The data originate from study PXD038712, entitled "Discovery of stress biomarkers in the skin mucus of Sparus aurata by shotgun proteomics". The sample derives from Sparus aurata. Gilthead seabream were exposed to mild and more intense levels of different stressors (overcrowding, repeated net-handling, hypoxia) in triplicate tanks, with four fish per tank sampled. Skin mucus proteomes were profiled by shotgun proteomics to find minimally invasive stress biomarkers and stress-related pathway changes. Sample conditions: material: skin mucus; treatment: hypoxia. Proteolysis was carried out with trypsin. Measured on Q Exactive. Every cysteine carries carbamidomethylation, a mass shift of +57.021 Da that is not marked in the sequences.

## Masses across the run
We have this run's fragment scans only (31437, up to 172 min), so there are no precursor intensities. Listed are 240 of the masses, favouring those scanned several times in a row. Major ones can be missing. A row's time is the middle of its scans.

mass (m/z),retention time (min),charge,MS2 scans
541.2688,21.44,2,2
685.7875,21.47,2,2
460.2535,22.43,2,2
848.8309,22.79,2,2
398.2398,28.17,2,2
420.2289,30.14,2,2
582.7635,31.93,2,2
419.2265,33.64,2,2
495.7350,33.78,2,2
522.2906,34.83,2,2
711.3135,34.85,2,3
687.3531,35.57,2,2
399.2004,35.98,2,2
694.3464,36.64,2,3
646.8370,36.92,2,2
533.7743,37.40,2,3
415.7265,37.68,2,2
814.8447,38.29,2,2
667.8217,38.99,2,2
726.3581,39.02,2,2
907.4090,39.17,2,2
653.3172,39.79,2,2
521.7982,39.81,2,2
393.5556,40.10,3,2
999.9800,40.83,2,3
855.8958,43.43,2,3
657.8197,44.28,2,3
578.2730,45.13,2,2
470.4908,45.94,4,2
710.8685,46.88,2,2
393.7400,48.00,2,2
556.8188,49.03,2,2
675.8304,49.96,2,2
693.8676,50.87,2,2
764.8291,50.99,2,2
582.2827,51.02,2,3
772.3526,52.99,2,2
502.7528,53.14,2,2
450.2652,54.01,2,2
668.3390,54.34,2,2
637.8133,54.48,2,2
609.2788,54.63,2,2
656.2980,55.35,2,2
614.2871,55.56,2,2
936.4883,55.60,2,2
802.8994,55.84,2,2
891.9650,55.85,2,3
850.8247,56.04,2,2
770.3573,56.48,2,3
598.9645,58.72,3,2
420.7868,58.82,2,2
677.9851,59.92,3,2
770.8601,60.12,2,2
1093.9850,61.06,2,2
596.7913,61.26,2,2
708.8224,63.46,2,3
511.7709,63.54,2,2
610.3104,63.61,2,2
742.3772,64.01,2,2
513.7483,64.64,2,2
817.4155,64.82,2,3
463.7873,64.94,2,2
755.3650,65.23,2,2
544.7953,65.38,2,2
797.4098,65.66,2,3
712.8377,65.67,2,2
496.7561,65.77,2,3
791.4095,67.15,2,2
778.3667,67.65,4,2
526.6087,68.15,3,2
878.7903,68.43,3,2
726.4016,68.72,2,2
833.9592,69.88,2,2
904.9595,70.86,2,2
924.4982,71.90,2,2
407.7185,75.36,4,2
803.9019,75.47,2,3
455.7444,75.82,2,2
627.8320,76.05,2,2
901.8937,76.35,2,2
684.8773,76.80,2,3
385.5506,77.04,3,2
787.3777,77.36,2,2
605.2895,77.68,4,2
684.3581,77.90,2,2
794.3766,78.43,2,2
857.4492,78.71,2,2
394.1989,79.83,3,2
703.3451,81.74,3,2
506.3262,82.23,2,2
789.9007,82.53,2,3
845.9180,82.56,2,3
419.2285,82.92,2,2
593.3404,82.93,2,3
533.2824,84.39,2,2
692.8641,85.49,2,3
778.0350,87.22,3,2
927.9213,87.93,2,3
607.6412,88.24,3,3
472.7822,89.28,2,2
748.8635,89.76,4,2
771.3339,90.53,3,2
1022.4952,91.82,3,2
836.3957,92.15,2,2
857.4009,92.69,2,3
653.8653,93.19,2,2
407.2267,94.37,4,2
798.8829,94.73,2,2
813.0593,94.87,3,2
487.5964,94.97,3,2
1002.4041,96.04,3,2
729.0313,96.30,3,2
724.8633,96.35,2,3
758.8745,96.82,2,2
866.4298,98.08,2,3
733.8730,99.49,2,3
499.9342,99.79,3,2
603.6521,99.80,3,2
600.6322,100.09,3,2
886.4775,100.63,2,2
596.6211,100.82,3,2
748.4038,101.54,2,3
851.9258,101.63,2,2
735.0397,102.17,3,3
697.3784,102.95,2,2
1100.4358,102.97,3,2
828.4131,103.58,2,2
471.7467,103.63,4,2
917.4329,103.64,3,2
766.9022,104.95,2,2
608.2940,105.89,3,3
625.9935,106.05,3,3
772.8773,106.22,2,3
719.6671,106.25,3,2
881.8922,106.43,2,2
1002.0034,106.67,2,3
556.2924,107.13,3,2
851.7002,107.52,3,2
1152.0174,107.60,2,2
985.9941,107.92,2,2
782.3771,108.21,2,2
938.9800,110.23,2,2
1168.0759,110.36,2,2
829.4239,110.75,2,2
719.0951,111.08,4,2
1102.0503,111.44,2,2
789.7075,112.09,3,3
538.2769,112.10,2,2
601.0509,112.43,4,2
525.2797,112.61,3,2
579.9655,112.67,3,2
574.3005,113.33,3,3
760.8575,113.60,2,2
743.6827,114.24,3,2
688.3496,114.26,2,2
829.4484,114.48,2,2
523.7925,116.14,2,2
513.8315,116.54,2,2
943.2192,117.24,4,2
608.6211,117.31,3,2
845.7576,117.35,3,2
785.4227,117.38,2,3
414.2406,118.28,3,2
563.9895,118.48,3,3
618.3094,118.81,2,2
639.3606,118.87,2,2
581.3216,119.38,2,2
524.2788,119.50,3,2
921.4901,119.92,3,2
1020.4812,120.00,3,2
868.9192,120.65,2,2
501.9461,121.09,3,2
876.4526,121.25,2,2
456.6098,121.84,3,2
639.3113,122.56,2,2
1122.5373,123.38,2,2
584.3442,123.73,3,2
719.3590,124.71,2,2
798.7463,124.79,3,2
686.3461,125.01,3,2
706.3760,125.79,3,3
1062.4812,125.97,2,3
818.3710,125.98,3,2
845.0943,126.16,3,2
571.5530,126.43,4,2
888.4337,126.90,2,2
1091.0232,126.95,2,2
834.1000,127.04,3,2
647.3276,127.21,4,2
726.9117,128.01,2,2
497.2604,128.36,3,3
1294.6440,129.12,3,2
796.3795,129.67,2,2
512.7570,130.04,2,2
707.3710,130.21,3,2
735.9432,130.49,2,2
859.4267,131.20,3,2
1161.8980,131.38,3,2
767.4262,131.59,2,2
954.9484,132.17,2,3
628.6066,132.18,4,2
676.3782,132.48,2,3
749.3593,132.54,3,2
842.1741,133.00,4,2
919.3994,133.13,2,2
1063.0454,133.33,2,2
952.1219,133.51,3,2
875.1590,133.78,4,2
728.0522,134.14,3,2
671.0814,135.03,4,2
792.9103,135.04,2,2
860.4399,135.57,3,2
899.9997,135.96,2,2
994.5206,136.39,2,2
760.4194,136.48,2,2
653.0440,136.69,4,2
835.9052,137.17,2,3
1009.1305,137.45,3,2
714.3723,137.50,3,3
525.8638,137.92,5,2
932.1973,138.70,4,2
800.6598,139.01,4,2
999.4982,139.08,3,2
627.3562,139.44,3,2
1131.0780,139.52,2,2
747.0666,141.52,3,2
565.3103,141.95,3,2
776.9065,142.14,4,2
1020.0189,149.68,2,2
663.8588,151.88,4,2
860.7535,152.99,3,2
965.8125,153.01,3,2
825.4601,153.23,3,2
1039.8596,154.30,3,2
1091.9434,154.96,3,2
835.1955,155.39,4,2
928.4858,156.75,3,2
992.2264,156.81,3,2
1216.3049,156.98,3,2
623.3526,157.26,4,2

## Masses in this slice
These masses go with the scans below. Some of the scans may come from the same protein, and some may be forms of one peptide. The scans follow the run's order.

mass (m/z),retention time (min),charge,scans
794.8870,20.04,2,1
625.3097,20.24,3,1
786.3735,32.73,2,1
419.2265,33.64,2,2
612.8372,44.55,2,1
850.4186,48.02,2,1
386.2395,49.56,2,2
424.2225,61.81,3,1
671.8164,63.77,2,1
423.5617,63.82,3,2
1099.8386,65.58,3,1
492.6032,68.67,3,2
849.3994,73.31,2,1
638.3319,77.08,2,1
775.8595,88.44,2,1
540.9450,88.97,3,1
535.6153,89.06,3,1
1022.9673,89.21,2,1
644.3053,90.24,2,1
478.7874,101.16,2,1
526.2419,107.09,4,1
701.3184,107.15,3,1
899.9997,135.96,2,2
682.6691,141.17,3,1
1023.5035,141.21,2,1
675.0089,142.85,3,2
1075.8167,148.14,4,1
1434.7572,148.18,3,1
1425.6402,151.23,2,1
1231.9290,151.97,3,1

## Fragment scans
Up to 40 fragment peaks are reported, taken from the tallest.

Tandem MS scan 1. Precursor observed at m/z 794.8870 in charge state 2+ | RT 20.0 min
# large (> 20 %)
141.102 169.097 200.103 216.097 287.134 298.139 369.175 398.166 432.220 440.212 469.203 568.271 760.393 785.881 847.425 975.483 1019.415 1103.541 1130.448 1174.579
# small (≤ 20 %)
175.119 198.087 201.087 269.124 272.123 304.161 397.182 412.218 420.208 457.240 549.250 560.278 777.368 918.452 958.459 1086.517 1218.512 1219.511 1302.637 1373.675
Peptide candidates:
1. QSAQAQQSSLQQER, probability 0.99
From: Huntingtin-interacting protein 1-related protein (HIP1R, A0A671UVC0)
Explained peaks: 175.119 y1; 198.087 b2-H2O; 200.103 AQ internal; 216.097 b2; 269.124 b3-H2O; 287.134 b3; 304.161 y2; 397.182 b4-H2O; 398.166 b4-NH3; 432.220 y3; 457.240 SLQQ internal; 469.203 b5-NH3; 560.278 y4; 760.393 y6; 785.881 parent-H2O(2+); 847.425 y7; 958.459 y8-NH3; 975.483 y8; 1086.517 y9-NH3; 1103.541 y9; 1174.579 y10; 1302.637 y11; 1373.675 y12

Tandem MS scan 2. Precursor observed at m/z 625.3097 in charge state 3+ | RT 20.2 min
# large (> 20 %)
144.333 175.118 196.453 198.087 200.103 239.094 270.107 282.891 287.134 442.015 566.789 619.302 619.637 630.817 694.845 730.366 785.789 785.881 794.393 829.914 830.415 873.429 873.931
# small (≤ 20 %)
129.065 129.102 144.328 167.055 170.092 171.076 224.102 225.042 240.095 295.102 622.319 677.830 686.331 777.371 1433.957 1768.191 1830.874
Peptide candidates:
1. QSAQAQQSSLQQERER, probability 0.99
From: Huntingtin-interacting protein 1-related protein (HIP1R, A0A671UVC0)
Explained peaks: 175.118 y1; 198.087 b2-H2O; 200.103 AQ internal; 270.107 b3-NH3; 287.134 b3; 566.789 y9(2+); 619.302 parent-H2O(3+); 619.637 parent-NH3(3+); 630.817 y10(2+); 686.331 y11-NH3(2+); 694.845 y11(2+); 730.366 y12(2+); 777.371 b14-NH3(2+); 785.881 b14(2+); 794.393 y13(2+); 829.914 y14(2+); 830.415 y14(2+) M+1; 873.429 y15(2+); 873.931 y15(2+) M+1

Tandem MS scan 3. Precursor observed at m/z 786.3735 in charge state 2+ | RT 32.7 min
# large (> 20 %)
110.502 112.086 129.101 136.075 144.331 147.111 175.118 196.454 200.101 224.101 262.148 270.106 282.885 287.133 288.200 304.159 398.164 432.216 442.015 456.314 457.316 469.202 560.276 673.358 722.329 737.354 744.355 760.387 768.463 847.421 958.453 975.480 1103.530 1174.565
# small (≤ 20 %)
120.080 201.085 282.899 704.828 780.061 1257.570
Against scan 1, this peptide measures about 17.03 Da lighter. The peaks in common include scan 1's y2, y3, y4, y6, y7, y8, y9 and y10. Moved by the same mass: that scan's b3 to 270.106.
Peptide candidates:
1. (-17.03)-QSAQAQQSSLQQER, probability 0.99
From: Huntingtin-interacting protein 1-related protein (HIP1R, A0A671UVC0)
Explained peaks: 112.086 Imm-R-NH3; 175.118 y1; 200.101 AQ internal; 270.106 b3; 287.133 y2-NH3; 304.159 y2; 398.164 b4; 432.216 y3; 469.202 b5; 560.276 y4; 673.358 y5; 760.387 y6; 847.421 y7; 958.453 y8-NH3; 975.480 y8; 1103.530 y9; 1174.565 y10

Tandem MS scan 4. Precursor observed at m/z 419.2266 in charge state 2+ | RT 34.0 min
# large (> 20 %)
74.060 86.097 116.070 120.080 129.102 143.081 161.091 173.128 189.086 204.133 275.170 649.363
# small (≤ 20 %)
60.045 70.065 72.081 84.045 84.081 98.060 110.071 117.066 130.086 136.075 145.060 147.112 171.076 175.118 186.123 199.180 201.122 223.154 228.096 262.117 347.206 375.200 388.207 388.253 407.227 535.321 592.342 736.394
Peptide candidates:
1. TSGGFLAGK, probability 0.99
From: Glutathione S-transferase rho (LOC115579343, A0A671U158)
Explained peaks: 60.045 Imm-S; 74.060 a1; 84.081 Imm-K-NH3; 86.097 Imm-L/I; 117.066 SG-CO internal; 120.080 Imm-F; 129.102 y1-H2O; 130.086 y1-NH3; 145.060 SG internal; 147.112 y1; 161.091 a2; 171.076 b2-H2O; 186.123 y2-H2O; 189.086 b2; 204.133 y2; 228.096 b3-H2O; 262.117 GGF internal; 275.170 y3; 375.200 GGFL internal; 388.253 y4; 535.321 y5; 592.342 y6; 649.363 y7; 736.394 y8

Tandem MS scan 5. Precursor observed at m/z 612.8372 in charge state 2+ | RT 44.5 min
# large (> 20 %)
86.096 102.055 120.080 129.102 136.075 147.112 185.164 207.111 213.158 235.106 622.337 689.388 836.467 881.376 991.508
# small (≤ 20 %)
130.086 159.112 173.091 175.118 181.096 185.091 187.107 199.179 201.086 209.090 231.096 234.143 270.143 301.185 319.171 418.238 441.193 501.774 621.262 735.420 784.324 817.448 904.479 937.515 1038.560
Peptide candidates:
1. VSTTTLSTSLSK, probability 0.99
From: Cingulin like 1 (CGNL1, A0A671YK15)
Explained peaks: 86.096 Imm-L/I; 129.102 y1-H2O; 130.086 y1-NH3; 147.112 y1; 159.112 a2; 187.107 b2; 234.143 y2; 270.143 b3-H2O; 622.337 y6; 735.420 y7; 836.467 y8; 937.515 y9; 1038.560 y10

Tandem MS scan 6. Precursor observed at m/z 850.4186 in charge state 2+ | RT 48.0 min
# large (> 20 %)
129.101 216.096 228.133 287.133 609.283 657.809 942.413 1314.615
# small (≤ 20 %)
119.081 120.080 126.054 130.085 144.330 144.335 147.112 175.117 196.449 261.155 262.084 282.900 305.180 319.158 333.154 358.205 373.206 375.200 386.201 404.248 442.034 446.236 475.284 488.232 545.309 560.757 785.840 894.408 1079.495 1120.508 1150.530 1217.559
Peptide candidates:
1. TNAVPPPESYAAEPEK, probability 0.90
From: Chromosome 1 open reading frame 52 (C1orf52, A0A671XWH7)
Explained peaks: 129.101 y1-H2O; 130.085 y1-NH3; 147.112 y1; 216.096 b2; 287.133 b3; 358.205 a4; 373.206 y3; 386.201 b4; 560.757 y10(2+); 609.283 y11(2+); 657.809 y12(2+); 894.408 y8; 1120.508 y10; 1217.559 y11; 1314.615 y12

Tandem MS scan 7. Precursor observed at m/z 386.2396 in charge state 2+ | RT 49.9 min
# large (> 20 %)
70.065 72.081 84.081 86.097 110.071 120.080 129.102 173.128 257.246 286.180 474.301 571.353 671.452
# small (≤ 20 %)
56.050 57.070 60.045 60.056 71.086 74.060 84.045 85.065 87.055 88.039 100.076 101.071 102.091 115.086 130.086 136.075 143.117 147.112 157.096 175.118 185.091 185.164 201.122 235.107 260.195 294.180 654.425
Peptide candidates:
1. SIPSVLR, probability 0.70
From: CTP synthase (CTPS1, A0A671WKC8), if the peptide is right
Explained peaks: 60.045 a1; 70.065 Imm-P; 72.081 Imm-V; 86.097 Imm-L/I; 157.096 PS-CO internal; 173.128 a2; 175.118 y1; 185.091 PS internal; 201.122 b2; 286.180 y5(2+); 474.301 y4; 571.353 y5

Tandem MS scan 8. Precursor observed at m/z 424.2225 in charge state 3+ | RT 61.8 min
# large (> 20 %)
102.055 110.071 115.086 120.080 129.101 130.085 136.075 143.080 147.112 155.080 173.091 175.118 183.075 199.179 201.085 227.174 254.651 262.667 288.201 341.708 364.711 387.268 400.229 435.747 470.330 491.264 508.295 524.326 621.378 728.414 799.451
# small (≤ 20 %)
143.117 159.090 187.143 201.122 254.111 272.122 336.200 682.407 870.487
Peptide candidates:
1. EAAEAAGFHVLR, probability 0.99
From: Heat shock protein 14 (HSPA14, A0A671WJS2)
Explained peaks: 102.055 a1; 110.071 Imm-H; 115.086 AA-CO internal; 120.080 Imm-F; 143.080 AA internal; 173.091 a2; 175.118 y1; 183.075 b2-H2O; 201.085 b2; 254.111 b3-H2O; 262.667 y4(2+); 272.122 b3; 288.201 y2; 336.200 y5(2+); 364.711 y6(2+); 387.268 y3; 400.229 y7(2+); 435.747 y8(2+); 491.264 y9-H2O(2+); 524.326 y4; 728.414 y6; 799.451 y7; 870.487 y8

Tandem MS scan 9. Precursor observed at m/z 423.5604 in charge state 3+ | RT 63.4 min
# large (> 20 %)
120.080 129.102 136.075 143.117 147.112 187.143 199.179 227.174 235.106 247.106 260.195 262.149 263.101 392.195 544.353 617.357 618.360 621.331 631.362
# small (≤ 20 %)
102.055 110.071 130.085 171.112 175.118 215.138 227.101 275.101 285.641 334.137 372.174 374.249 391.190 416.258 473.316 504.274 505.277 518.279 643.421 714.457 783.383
Peptide candidates:
1. EYDFAVAVARK, probability 0.90
From: Inositol-1-monophosphatase (LOC115570187, A0A671WGG2)
Explained peaks: 102.055 a1; 120.080 Imm-F; 129.102 y1-H2O; 130.085 y1-NH3; 136.075 Imm-Y; 147.112 y1; 275.101 b2-H2O; 334.137 DFA internal; 374.249 y3; 473.316 y4; 544.353 y5; 643.421 y6; 714.457 y7

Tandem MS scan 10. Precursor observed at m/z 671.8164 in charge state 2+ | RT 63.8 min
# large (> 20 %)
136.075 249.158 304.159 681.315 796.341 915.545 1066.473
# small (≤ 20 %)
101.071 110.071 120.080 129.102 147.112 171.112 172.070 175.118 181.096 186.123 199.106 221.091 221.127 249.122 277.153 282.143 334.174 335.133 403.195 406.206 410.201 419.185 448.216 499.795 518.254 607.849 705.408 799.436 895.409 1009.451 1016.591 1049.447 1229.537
Peptide candidates:
1. LYGNVDYVDER, probability 0.99
From: CTP synthase (CTPS1, A0A671WKC8)
Explained peaks: 136.075 Imm-Y; 172.070 GN internal; 175.118 y1; 221.091 YG internal; 249.158 a2; 277.153 b2; 304.159 y2; 334.174 b3; 335.133 YGN internal; 419.185 y3; 448.216 b4; 518.254 y4; 681.315 y5; 796.341 y6; 895.409 y7; 1009.451 y8; 1049.447 y9-NH3; 1066.473 y9; 1229.537 y10

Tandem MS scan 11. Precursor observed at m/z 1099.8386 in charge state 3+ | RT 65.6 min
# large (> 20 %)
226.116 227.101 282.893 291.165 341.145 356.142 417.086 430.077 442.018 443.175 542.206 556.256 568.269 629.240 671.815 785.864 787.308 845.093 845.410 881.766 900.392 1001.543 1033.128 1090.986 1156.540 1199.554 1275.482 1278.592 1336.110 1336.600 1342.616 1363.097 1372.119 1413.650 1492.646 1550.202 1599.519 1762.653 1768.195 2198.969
Peptide candidates:
1. ISPEEADSASLPQNTNTEAPEVGDRPGEDGSK, probability 0.90
From: hypoxia-inducible factor-proline dioxygenase (EGLN1, A0A671VS12)
Explained peaks: 291.165 y3; 356.142 PEE internal; 443.175 SPEE internal; 542.206 PEEAD internal; 556.256 b5; 629.240 PEEADS internal; 671.815 y13(2+); 845.410 y8; 900.392 b9; 1033.128 y30(3+); 1090.986 y21-NH3(2+); 1199.554 y23(2+); 1278.592 y25(2+); 1336.110 y26(2+); 1342.616 y13; 1363.097 y27-NH3(2+); 1413.650 y14

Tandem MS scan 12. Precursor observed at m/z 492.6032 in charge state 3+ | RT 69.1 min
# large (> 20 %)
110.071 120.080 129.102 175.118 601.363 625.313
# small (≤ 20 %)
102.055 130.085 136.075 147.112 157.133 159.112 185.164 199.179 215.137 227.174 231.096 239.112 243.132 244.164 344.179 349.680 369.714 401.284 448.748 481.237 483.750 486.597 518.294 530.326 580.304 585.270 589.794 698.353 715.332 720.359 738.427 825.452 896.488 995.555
Peptide candidates:
1. HTELVASHAELLR, probability 0.99
From: Huntingtin-interacting protein 1-related protein (HIP1R, A0A671UVC0)
Explained peaks: 102.055 Imm-E; 110.071 Imm-H; 175.118 y1; 199.179 LL-CO internal; 215.137 EL-CO internal; 227.174 LL internal; 231.096 TE internal; 239.112 b2; 243.132 EL internal; 344.179 TEL internal; 369.714 y6(2+); 401.284 y3; 448.748 y8(2+); 481.237 b4; 486.597 parent-H2O(3+); 530.326 y4; 580.304 b5; 601.363 y5; 720.359 b7-H2O; 738.427 y6; 825.452 y7; 896.488 y8; 995.555 y9

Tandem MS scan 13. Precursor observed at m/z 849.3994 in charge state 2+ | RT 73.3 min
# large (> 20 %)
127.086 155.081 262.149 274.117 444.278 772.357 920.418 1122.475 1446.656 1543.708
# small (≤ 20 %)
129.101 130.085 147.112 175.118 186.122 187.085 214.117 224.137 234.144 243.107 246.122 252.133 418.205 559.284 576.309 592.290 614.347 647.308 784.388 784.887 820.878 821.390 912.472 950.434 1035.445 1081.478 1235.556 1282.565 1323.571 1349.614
Peptide candidates:
1. GPPPNLSDCIGNVDSR, probability 0.99
From: Charged multivesicular body protein 5 (CHMP5, A0A671TTD7)
Explained peaks: 127.086 a2; 155.081 b2; 175.118 y1; 186.122 NV-CO internal; 214.117 NV internal; 224.137 a3; 252.133 b3; 262.149 y2; 559.284 b6-NH3; 576.309 b6; 647.308 y6; 772.357 y14(2+); 820.878 y15(2+); 920.418 y8; 1035.445 y9; 1122.475 y10; 1235.556 y11; 1349.614 y12; 1446.656 y13; 1543.708 y14

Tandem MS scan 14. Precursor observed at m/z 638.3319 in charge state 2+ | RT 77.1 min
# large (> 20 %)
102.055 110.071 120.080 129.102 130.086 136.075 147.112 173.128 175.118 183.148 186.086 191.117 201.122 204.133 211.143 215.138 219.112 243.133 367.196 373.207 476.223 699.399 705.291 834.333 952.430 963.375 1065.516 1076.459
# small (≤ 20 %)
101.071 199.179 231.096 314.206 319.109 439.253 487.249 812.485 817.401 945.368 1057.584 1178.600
Peptide candidates:
1. PLLDQNDLYGK, probability 0.99
From: Splicing factor 3a, subunit 3 (SF3A3, A0A671W3R5)
Explained peaks: 101.071 Imm-Q; 129.102 y1-H2O; 130.086 y1-NH3; 136.075 Imm-Y; 147.112 y1; 183.148 a2; 204.133 y2; 211.143 b2; 367.196 y3; 439.253 b4; 952.430 y8; 1065.516 y9; 1178.600 y10

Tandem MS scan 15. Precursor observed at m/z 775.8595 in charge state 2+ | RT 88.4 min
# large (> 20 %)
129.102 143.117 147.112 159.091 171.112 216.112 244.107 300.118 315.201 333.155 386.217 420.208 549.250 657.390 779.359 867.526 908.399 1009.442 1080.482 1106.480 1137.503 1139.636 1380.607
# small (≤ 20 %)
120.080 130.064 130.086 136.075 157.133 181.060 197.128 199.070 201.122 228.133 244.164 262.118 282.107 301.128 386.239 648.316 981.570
Peptide candidates:
1. AVGWGATEMVESADK, probability 0.99
From: Huntingtin-interacting protein 1-related protein (HIP1R, A0A671UVC0)
Explained peaks: 129.102 y1-H2O; 130.086 y1-NH3; 143.117 a2; 147.112 y1; 159.091 Imm-W; 171.112 b2; 216.112 GW-CO internal; 228.133 b3; 244.107 GW internal; 301.128 GWG internal; 420.208 y4; 549.250 y5; 648.316 y6; 779.359 y7; 908.399 y8; 1009.442 y9; 1080.482 y10; 1137.503 y11; 1380.607 y13

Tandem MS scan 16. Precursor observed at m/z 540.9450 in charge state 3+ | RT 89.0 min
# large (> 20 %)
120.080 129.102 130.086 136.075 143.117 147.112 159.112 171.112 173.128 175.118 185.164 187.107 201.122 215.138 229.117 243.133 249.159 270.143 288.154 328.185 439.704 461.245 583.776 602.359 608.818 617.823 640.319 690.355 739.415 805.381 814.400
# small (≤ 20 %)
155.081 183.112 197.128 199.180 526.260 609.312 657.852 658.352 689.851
Peptide candidates:
1. IEVIDIM(+15.99)TDRNTGK, probability 0.90
From: Heterogeneous nuclear ribonucleoprotein A1b (HNRNPA1L2, A0A671X7L2)
Explained peaks: 129.102 y1-H2O; 130.086 y1-NH3; 147.112 y1; 187.107 y2-NH3; 215.138 a2; 243.133 b2; 288.154 y3-NH3; 328.185 VID internal; 526.260 y9(2+); 583.776 y10(2+); 640.319 y11(2+); 657.852 y12-CH4SO(2+); 658.352 y12-CH4SO(2+) M+1; 689.851 y12(2+); 690.355 y6

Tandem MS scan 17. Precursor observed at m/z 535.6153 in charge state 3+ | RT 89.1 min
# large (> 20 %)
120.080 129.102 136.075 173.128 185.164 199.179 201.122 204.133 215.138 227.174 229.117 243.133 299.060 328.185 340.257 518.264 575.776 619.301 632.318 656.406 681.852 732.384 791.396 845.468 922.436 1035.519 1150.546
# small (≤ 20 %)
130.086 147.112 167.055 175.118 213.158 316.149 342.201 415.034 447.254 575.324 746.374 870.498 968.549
Relative to scan 16, this peptide measures about 15.99 Da lighter. Shared peaks include that scan's b2 and y1. Shifted by that mass, divided by the ion's charge: that scan's y9(2+) to 518.264, y10(2+) to 575.776, y11(2+) to 632.318, y12(2+) to 681.852.
Peptide candidates:
1. IEVIDIMTDRNTGK, probability 0.99
From: Heterogeneous nuclear ribonucleoprotein A1b (HNRNPA1L2, A0A671X7L2)
Explained peaks: 129.102 y1-H2O; 130.086 y1-NH3; 147.112 y1; 204.133 y2; 215.138 a2; 243.133 b2; 328.185 VID internal; 342.201 b3; 518.264 y9(2+); 575.324 y5; 575.776 y10(2+); 632.318 y11(2+); 681.852 y12(2+); 746.374 y13(2+); 791.396 y7; 922.436 y8; 1035.519 y9; 1150.546 y10

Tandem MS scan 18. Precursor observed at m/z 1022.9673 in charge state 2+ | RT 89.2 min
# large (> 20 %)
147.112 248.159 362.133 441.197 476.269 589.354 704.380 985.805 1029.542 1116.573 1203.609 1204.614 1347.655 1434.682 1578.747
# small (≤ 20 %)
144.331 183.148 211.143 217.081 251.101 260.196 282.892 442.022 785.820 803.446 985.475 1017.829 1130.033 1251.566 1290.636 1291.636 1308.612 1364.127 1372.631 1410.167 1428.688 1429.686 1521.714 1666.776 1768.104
Peptide candidates:
1. DTYSGSSGSSSPEVDISELK, probability 0.99
From: CTP synthase (CTPS1, A0A671WKC8)
Explained peaks: 147.112 y1; 217.081 b2; 251.101 YS internal; 260.196 y2; 362.133 b3-H2O; 441.197 PEVD internal; 476.269 y4; 589.354 y5; 704.380 y6; 803.446 y7; 1029.542 y9; 1116.573 y10; 1203.609 y11; 1204.614 y11 M+1; 1290.636 y12; 1291.636 y12 M+1; 1347.655 y13; 1434.682 y14; 1521.714 y15; 1578.747 y16

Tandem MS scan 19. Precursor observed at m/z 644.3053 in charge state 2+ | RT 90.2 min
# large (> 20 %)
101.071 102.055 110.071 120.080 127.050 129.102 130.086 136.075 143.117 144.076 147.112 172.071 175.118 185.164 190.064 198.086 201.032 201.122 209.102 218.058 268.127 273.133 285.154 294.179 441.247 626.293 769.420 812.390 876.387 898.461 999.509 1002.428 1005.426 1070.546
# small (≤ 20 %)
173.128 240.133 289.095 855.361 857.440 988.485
Peptide candidates:
1. GCATESLQFFK, probability 0.99
From: Huntingtin-interacting protein 1-related protein (HIP1R, A0A671UVC0)
Explained peaks: 101.071 Imm-Q; 102.055 Imm-E; 120.080 Imm-F; 129.102 y1-H2O; 130.086 y1-NH3; 147.112 y1; 190.064 a2; 218.058 b2; 289.095 b3; 294.179 y2; 441.247 y3; 769.420 y6; 898.461 y7; 999.509 y8; 1070.546 y9
Probable co-eluting peptide: NGLESYAFNM(+15.99)K (2+, m/z 645.29): 172.071 b2; 285.154 b3; 626.293 y5; 876.387 y7; 1005.426 y8

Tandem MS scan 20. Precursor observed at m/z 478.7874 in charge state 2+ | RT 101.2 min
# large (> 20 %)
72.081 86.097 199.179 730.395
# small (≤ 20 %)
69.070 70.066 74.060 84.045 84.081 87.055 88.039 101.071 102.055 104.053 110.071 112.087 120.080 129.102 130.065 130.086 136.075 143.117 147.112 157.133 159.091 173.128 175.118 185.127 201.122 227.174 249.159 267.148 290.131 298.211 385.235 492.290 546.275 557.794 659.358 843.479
Peptide candidates:
1. ILAINWAR, probability 0.99
From: CTP synthase (CTPS1, A0A671WKC8)
Explained peaks: 86.097 Imm-L/I; 87.055 Imm-N; 112.087 Imm-R-NH3; 157.133 LA-CO internal; 159.091 Imm-W; 175.118 y1; 185.127 LA internal; 199.179 a2; 227.174 b2; 298.211 b3; 546.275 y4; 659.358 y5; 730.395 y6; 843.479 y7

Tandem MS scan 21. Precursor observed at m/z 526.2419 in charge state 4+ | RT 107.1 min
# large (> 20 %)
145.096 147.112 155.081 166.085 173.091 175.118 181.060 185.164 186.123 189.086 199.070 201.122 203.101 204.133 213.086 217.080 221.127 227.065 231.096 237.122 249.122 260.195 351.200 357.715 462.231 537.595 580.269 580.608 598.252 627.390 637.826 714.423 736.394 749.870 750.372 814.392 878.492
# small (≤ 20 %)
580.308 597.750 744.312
Peptide candidates:
1. EDTEESHLRDYFTQFGK, probability 0.90
From: Heterogeneous nuclear ribonucleoprotein A1b (HNRNPA1L2, A0A671X7L2)
Explained peaks: 147.112 y1; 186.123 y2-H2O; 204.133 y2; 217.080 a2; 227.065 b2-H2O; 351.200 y3; 462.231 y4-NH3; 580.308 y5; 597.750 b10-H2O(2+); 598.252 b10-H2O(2+) M+1; 637.826 y10(2+); 749.870 y12(2+); 750.372 y12(2+) M+1; 814.392 y13(2+)

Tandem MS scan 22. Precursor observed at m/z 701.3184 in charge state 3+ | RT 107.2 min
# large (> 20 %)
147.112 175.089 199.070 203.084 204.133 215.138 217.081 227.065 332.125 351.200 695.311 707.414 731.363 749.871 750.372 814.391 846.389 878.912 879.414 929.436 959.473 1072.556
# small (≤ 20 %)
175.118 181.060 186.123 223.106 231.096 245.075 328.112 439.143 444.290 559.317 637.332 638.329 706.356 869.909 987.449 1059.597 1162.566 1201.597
The same neutral mass as scan 21, at another charge and at about the same time. Recurring here: scan 21's y1, y2, y3, y12(2+) and y13(2+).
Peptide candidates:
1. EDTEESHLRDYFTQFGK, probability 0.99
From: Heterogeneous nuclear ribonucleoprotein A1b (HNRNPA1L2, A0A671X7L2)
Explained peaks: 147.112 y1; 186.123 y2-H2O; 204.133 y2; 217.081 a2; 227.065 b2-H2O; 245.075 b2; 328.112 b3-H2O; 351.200 y3; 695.311 parent-H2O(3+); 706.356 y11(2+); 749.871 y12(2+); 750.372 y12(2+) M+1; 814.391 y13(2+); 869.909 y14-H2O(2+); 878.912 y14(2+); 879.414 y14(2+) M+1; 929.436 y15(2+); 987.449 y8-H2O

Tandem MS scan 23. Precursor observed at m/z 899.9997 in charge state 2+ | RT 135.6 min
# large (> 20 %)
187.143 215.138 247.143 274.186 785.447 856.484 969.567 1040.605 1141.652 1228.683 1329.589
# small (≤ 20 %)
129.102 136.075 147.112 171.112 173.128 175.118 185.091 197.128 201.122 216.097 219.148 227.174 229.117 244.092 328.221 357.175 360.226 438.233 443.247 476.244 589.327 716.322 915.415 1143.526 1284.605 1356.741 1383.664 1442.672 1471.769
Peptide candidates: no peptide assigned

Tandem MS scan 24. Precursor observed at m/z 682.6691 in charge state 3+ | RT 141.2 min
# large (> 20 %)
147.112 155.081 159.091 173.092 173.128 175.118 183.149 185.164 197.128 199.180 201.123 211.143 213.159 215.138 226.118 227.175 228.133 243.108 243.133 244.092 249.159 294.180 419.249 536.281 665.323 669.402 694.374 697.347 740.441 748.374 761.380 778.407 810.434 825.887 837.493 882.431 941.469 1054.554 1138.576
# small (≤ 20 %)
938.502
Peptide candidates:
1. VLNESFAACLYLENQFK, probability 0.99
From: Glutathione S-transferase rho (LOC115579343, A0A671U158)
Explained peaks: 147.112 y1; 185.164 a2; 213.159 b2; 294.180 y2; 536.281 y4; 665.323 y5; 761.380 b7; 778.407 y6; 941.469 y7; 1054.554 y8

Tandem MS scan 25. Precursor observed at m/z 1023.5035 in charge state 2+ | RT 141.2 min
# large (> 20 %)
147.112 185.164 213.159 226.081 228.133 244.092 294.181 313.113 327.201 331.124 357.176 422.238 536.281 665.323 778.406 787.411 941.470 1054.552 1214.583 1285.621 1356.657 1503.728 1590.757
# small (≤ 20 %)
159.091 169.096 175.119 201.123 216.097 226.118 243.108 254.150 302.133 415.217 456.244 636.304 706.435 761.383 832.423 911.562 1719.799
The same neutral mass as scan 24, at another charge and at about the same time. Shared peaks include scan 24's b7, y1, y2, y4, y5, y6, y7 and y8.
Peptide candidates:
1. VLNESFAACLYLENQFK, probability 0.99
From: Glutathione S-transferase rho (LOC115579343, A0A671U158)
Explained peaks: 147.112 y1; 185.164 a2; 213.159 b2; 216.097 NE-CO internal; 226.081 NE-H2O internal; 228.133 LN internal; 243.108 NQ internal; 244.092 NE internal; 294.181 y2; 313.113 NES-H2O internal; 327.201 b3; 331.124 NES internal; 357.176 LNE internal; 422.238 y3; 456.244 b4; 536.281 y4; 665.323 y5; 761.383 b7; 778.406 y6; 832.423 b8; 941.470 y7; 1054.552 y8; 1214.583 y9; 1285.621 y10; 1356.657 y11; 1503.728 y12; 1590.757 y13; 1719.799 y14

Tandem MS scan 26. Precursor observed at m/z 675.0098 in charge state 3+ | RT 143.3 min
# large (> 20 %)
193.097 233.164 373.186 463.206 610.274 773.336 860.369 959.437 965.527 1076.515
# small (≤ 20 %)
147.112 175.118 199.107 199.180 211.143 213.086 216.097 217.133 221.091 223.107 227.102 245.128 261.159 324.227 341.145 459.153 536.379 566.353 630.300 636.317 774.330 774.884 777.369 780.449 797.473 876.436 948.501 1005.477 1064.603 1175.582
Peptide candidates:
1. VPLLLEDQGVVSYFCQR, probability 0.90
From: CTP synthase (CTPS1, A0A671WKC8)
Explained peaks: 175.118 y1; 211.143 PL internal; 324.227 PLL internal; 463.206 y3; 536.379 b5; 566.353 PLLLE internal; 610.274 y4; 773.336 y5; 780.449 b7; 860.369 y6; 948.501 b9-NH3; 959.437 y7; 965.527 b9; 1064.603 b10

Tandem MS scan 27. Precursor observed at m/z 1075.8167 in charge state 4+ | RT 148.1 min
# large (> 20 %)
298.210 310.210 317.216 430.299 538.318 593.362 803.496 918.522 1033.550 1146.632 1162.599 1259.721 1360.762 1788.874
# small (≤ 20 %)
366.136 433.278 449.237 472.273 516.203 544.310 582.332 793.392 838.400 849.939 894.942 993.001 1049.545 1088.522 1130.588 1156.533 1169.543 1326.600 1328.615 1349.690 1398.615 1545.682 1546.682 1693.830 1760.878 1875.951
Peptide candidates:
1. LALYTACGGVRPQQCLPVLLDVGTDNQTLLDDPLYIGLK, probability 0.90
From: Malic enzyme (ME3, A0A671V5N0)
Explained peaks: 298.210 b3; 310.210 LPV internal; 317.216 y3; 430.299 y4; 449.237 ALYT internal; 538.318 PVLLD internal; 544.310 b5-H2O; 593.362 y5; 793.392 b7; 803.496 y7; 838.400 b15(2+); 894.942 b16(2+); 918.522 y8; 993.001 b18(2+); 1033.550 y9; 1049.545 b19(2+); 1146.632 y10; 1162.599 b11; 1259.721 y11; 1349.690 b25(2+); 1360.762 y12; 1760.878 a16; 1788.874 b16; 1875.951 y17

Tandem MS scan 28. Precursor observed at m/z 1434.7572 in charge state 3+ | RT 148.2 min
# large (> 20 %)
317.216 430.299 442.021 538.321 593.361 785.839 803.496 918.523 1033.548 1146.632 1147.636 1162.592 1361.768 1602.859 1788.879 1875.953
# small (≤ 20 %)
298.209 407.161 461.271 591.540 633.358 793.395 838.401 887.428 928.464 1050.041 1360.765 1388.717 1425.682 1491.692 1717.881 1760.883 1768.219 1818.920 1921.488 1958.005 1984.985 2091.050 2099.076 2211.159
Peptide candidates:
1. LALYTACGGVRPQQCLPVLLDVGTDNQTLLDDPLYIGLK via the M+2 peak, probability 0.99
From: Malic enzyme (ME3, A0A671V5N0)
Explained peaks: 298.209 b3; 317.216 y3; 430.299 y4; 461.271 b4; 538.321 PVLLD internal; 593.361 y5; 633.358 b6; 803.496 y7; 838.401 b15(2+); 918.523 y8; 1033.548 y9; 1146.632 y10; 1147.636 y10 M+1; 1162.592 b11; 1360.765 y12; 1361.768 y12 M+1; 1602.859 y14; 1717.881 y15; 1760.883 a16; 1788.879 b16; 1818.920 y16; 1875.953 y17; 1958.005 y18-NH3; 1984.985 b18; 2211.159 b20

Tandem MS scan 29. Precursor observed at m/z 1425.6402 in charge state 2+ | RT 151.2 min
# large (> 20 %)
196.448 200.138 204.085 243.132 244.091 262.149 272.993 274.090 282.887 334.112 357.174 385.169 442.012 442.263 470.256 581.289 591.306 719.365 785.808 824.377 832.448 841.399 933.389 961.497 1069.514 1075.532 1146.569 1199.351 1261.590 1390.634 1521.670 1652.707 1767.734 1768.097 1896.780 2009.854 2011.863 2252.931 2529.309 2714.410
Peptide candidates:
1. IENIQDQLEDMMEDANEIQESLSR, probability 0.99
From: Charged multivesicular body protein 5 (CHMP5, A0A671TTD7)
Explained peaks: 243.132 b2; 244.091 EN internal; 262.149 y2; 357.174 b3; 442.263 a4; 470.256 b4; 581.289 b5-NH3; 591.306 y5; 719.365 y6; 824.377 b7-NH3; 832.448 y7; 841.399 b7; 961.497 y8; 1075.532 y9; 1146.569 y10; 1261.590 y11; 1390.634 y12; 1521.670 y13; 1652.707 y14; 1767.734 y15; 1896.780 y16; 2009.854 y17; 2252.931 y19

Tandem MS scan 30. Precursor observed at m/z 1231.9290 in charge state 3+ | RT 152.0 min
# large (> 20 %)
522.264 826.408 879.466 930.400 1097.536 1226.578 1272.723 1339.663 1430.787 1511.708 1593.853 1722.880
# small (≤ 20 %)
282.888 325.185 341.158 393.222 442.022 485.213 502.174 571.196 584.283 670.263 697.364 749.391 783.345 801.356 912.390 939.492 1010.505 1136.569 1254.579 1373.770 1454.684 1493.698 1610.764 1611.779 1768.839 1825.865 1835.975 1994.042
Peptide candidates:
1. ISVDDDGVEPQVCVIELGGTVGDIESMPFIEAFR, probability 0.90
From: CTP synthase (CTPS1, A0A671WKC8)
Explained peaks: 325.185 PQV internal; 393.222 y3; 485.213 PQVC internal; 522.264 y4; 584.283 PQVCV internal; 697.364 PQVCVI internal; 783.345 b8-H2O; 801.356 b8; 879.466 y7; 912.390 b9-H2O; 930.400 b9; 1010.505 y8; 1097.536 y9; 1226.578 y10; 1254.579 b12; 1339.663 y11; 1454.684 y12; 1493.698 y13-H2O; 1511.708 y13; 1610.764 y14; 1611.779 y14 M+1; 1768.839 y16; 1825.865 y17

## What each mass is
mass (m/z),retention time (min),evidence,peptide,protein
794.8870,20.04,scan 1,QSAQAQQSSLQQER,HIP1R
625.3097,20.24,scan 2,QSAQAQQSSLQQERER,HIP1R
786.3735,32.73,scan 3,(-17.03)-QSAQAQQSSLQQER,HIP1R
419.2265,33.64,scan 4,TSGGFLAGK,Glutathione S-transferase rho (A0A671U158)
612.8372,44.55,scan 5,VSTTTLSTSLSK,CGNL1
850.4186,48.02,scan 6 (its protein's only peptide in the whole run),TNAVPPPESYAAEPEK,C1orf52 (rests on one peptide)
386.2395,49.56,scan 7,SIPSVLR (uncertain),"CTPS1, if the peptide is right"
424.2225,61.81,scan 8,EAAEAAGFHVLR,HSPA14
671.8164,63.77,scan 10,LYGNVDYVDER,CTPS1
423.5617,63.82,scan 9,EYDFAVAVARK,Inositol-1-monophosphatase (A0A671WGG2)
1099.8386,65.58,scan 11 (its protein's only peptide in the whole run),ISPEEADSASLPQNTNTEAPEVGDRPGEDGSK,EGLN1 (rests on one peptide)
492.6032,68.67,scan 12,HTELVASHAELLR,HIP1R
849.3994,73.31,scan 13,GPPPNLSDCIGNVDSR,CHMP5
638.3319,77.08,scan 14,PLLDQNDLYGK,SF3A3
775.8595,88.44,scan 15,AVGWGATEMVESADK,HIP1R
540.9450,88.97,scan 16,IEVIDIM(+15.99)TDRNTGK,HNRNPA1L2
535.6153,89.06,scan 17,IEVIDIMTDRNTGK,HNRNPA1L2
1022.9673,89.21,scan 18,DTYSGSSGSSSPEVDISELK,CTPS1
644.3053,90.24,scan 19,GCATESLQFFK,HIP1R
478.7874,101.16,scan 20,ILAINWAR,CTPS1
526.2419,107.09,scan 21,EDTEESHLRDYFTQFGK,HNRNPA1L2
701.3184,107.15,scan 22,EDTEESHLRDYFTQFGK,HNRNPA1L2
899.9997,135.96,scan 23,unknown,-
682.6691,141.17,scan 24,VLNESFAACLYLENQFK,Glutathione S-transferase rho (A0A671U158)
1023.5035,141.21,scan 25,VLNESFAACLYLENQFK,Glutathione S-transferase rho (A0A671U158)
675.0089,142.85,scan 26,VPLLLEDQGVVSYFCQR,CTPS1
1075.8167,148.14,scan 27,LALYTACGGVRPQQCLPVLLDVGTDNQTLLDDPLYIGLK,ME3
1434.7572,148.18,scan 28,LALYTACGGVRPQQCLPVLLDVGTDNQTLLDDPLYIGLK via the M+2 peak,ME3
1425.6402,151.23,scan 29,IENIQDQLEDMMEDANEIQESLSR,CHMP5
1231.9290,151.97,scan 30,ISVDDDGVEPQVCVIELGGTVGDIESMPFIEAFR,CTPS1

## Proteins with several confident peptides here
- Scans 1, 2, 3, 12, 15 and 19: 5 peptides of Huntingtin-interacting protein 1-related protein (HIP1R, A0A671UVC0). These scans cover residues 456-468, 586-601, 738-748 and 880-894 of its 1069 residues.
- Scans 4, 24 and 25: 2 peptides of Glutathione S-transferase rho (LOC115579343, A0A671U158). These scans cover residues 137-153 and 225-233 of its 296 residues.
- Scans 10, 18, 20, 26 and 30: 5 peptides of CTP synthase (CTPS1, A0A671WKC8). These scans cover residues 143-176, 265-281, 394-401, 479-489 and 577-596 of its 601 residues. Scan 7 may belong here too.
- Scans 13 and 29: 2 peptides of Charged multivesicular body protein 5 (CHMP5, A0A671TTD7). These scans cover residues 12-27 and 128-151 of its 220 residues.
- Scans 16, 17, 21 and 22: 2 peptides of Heterogeneous nuclear ribonucleoprotein A1b (HNRNPA1L2, A0A671X7L2). These scans cover residues 113-143 of its 344 residues.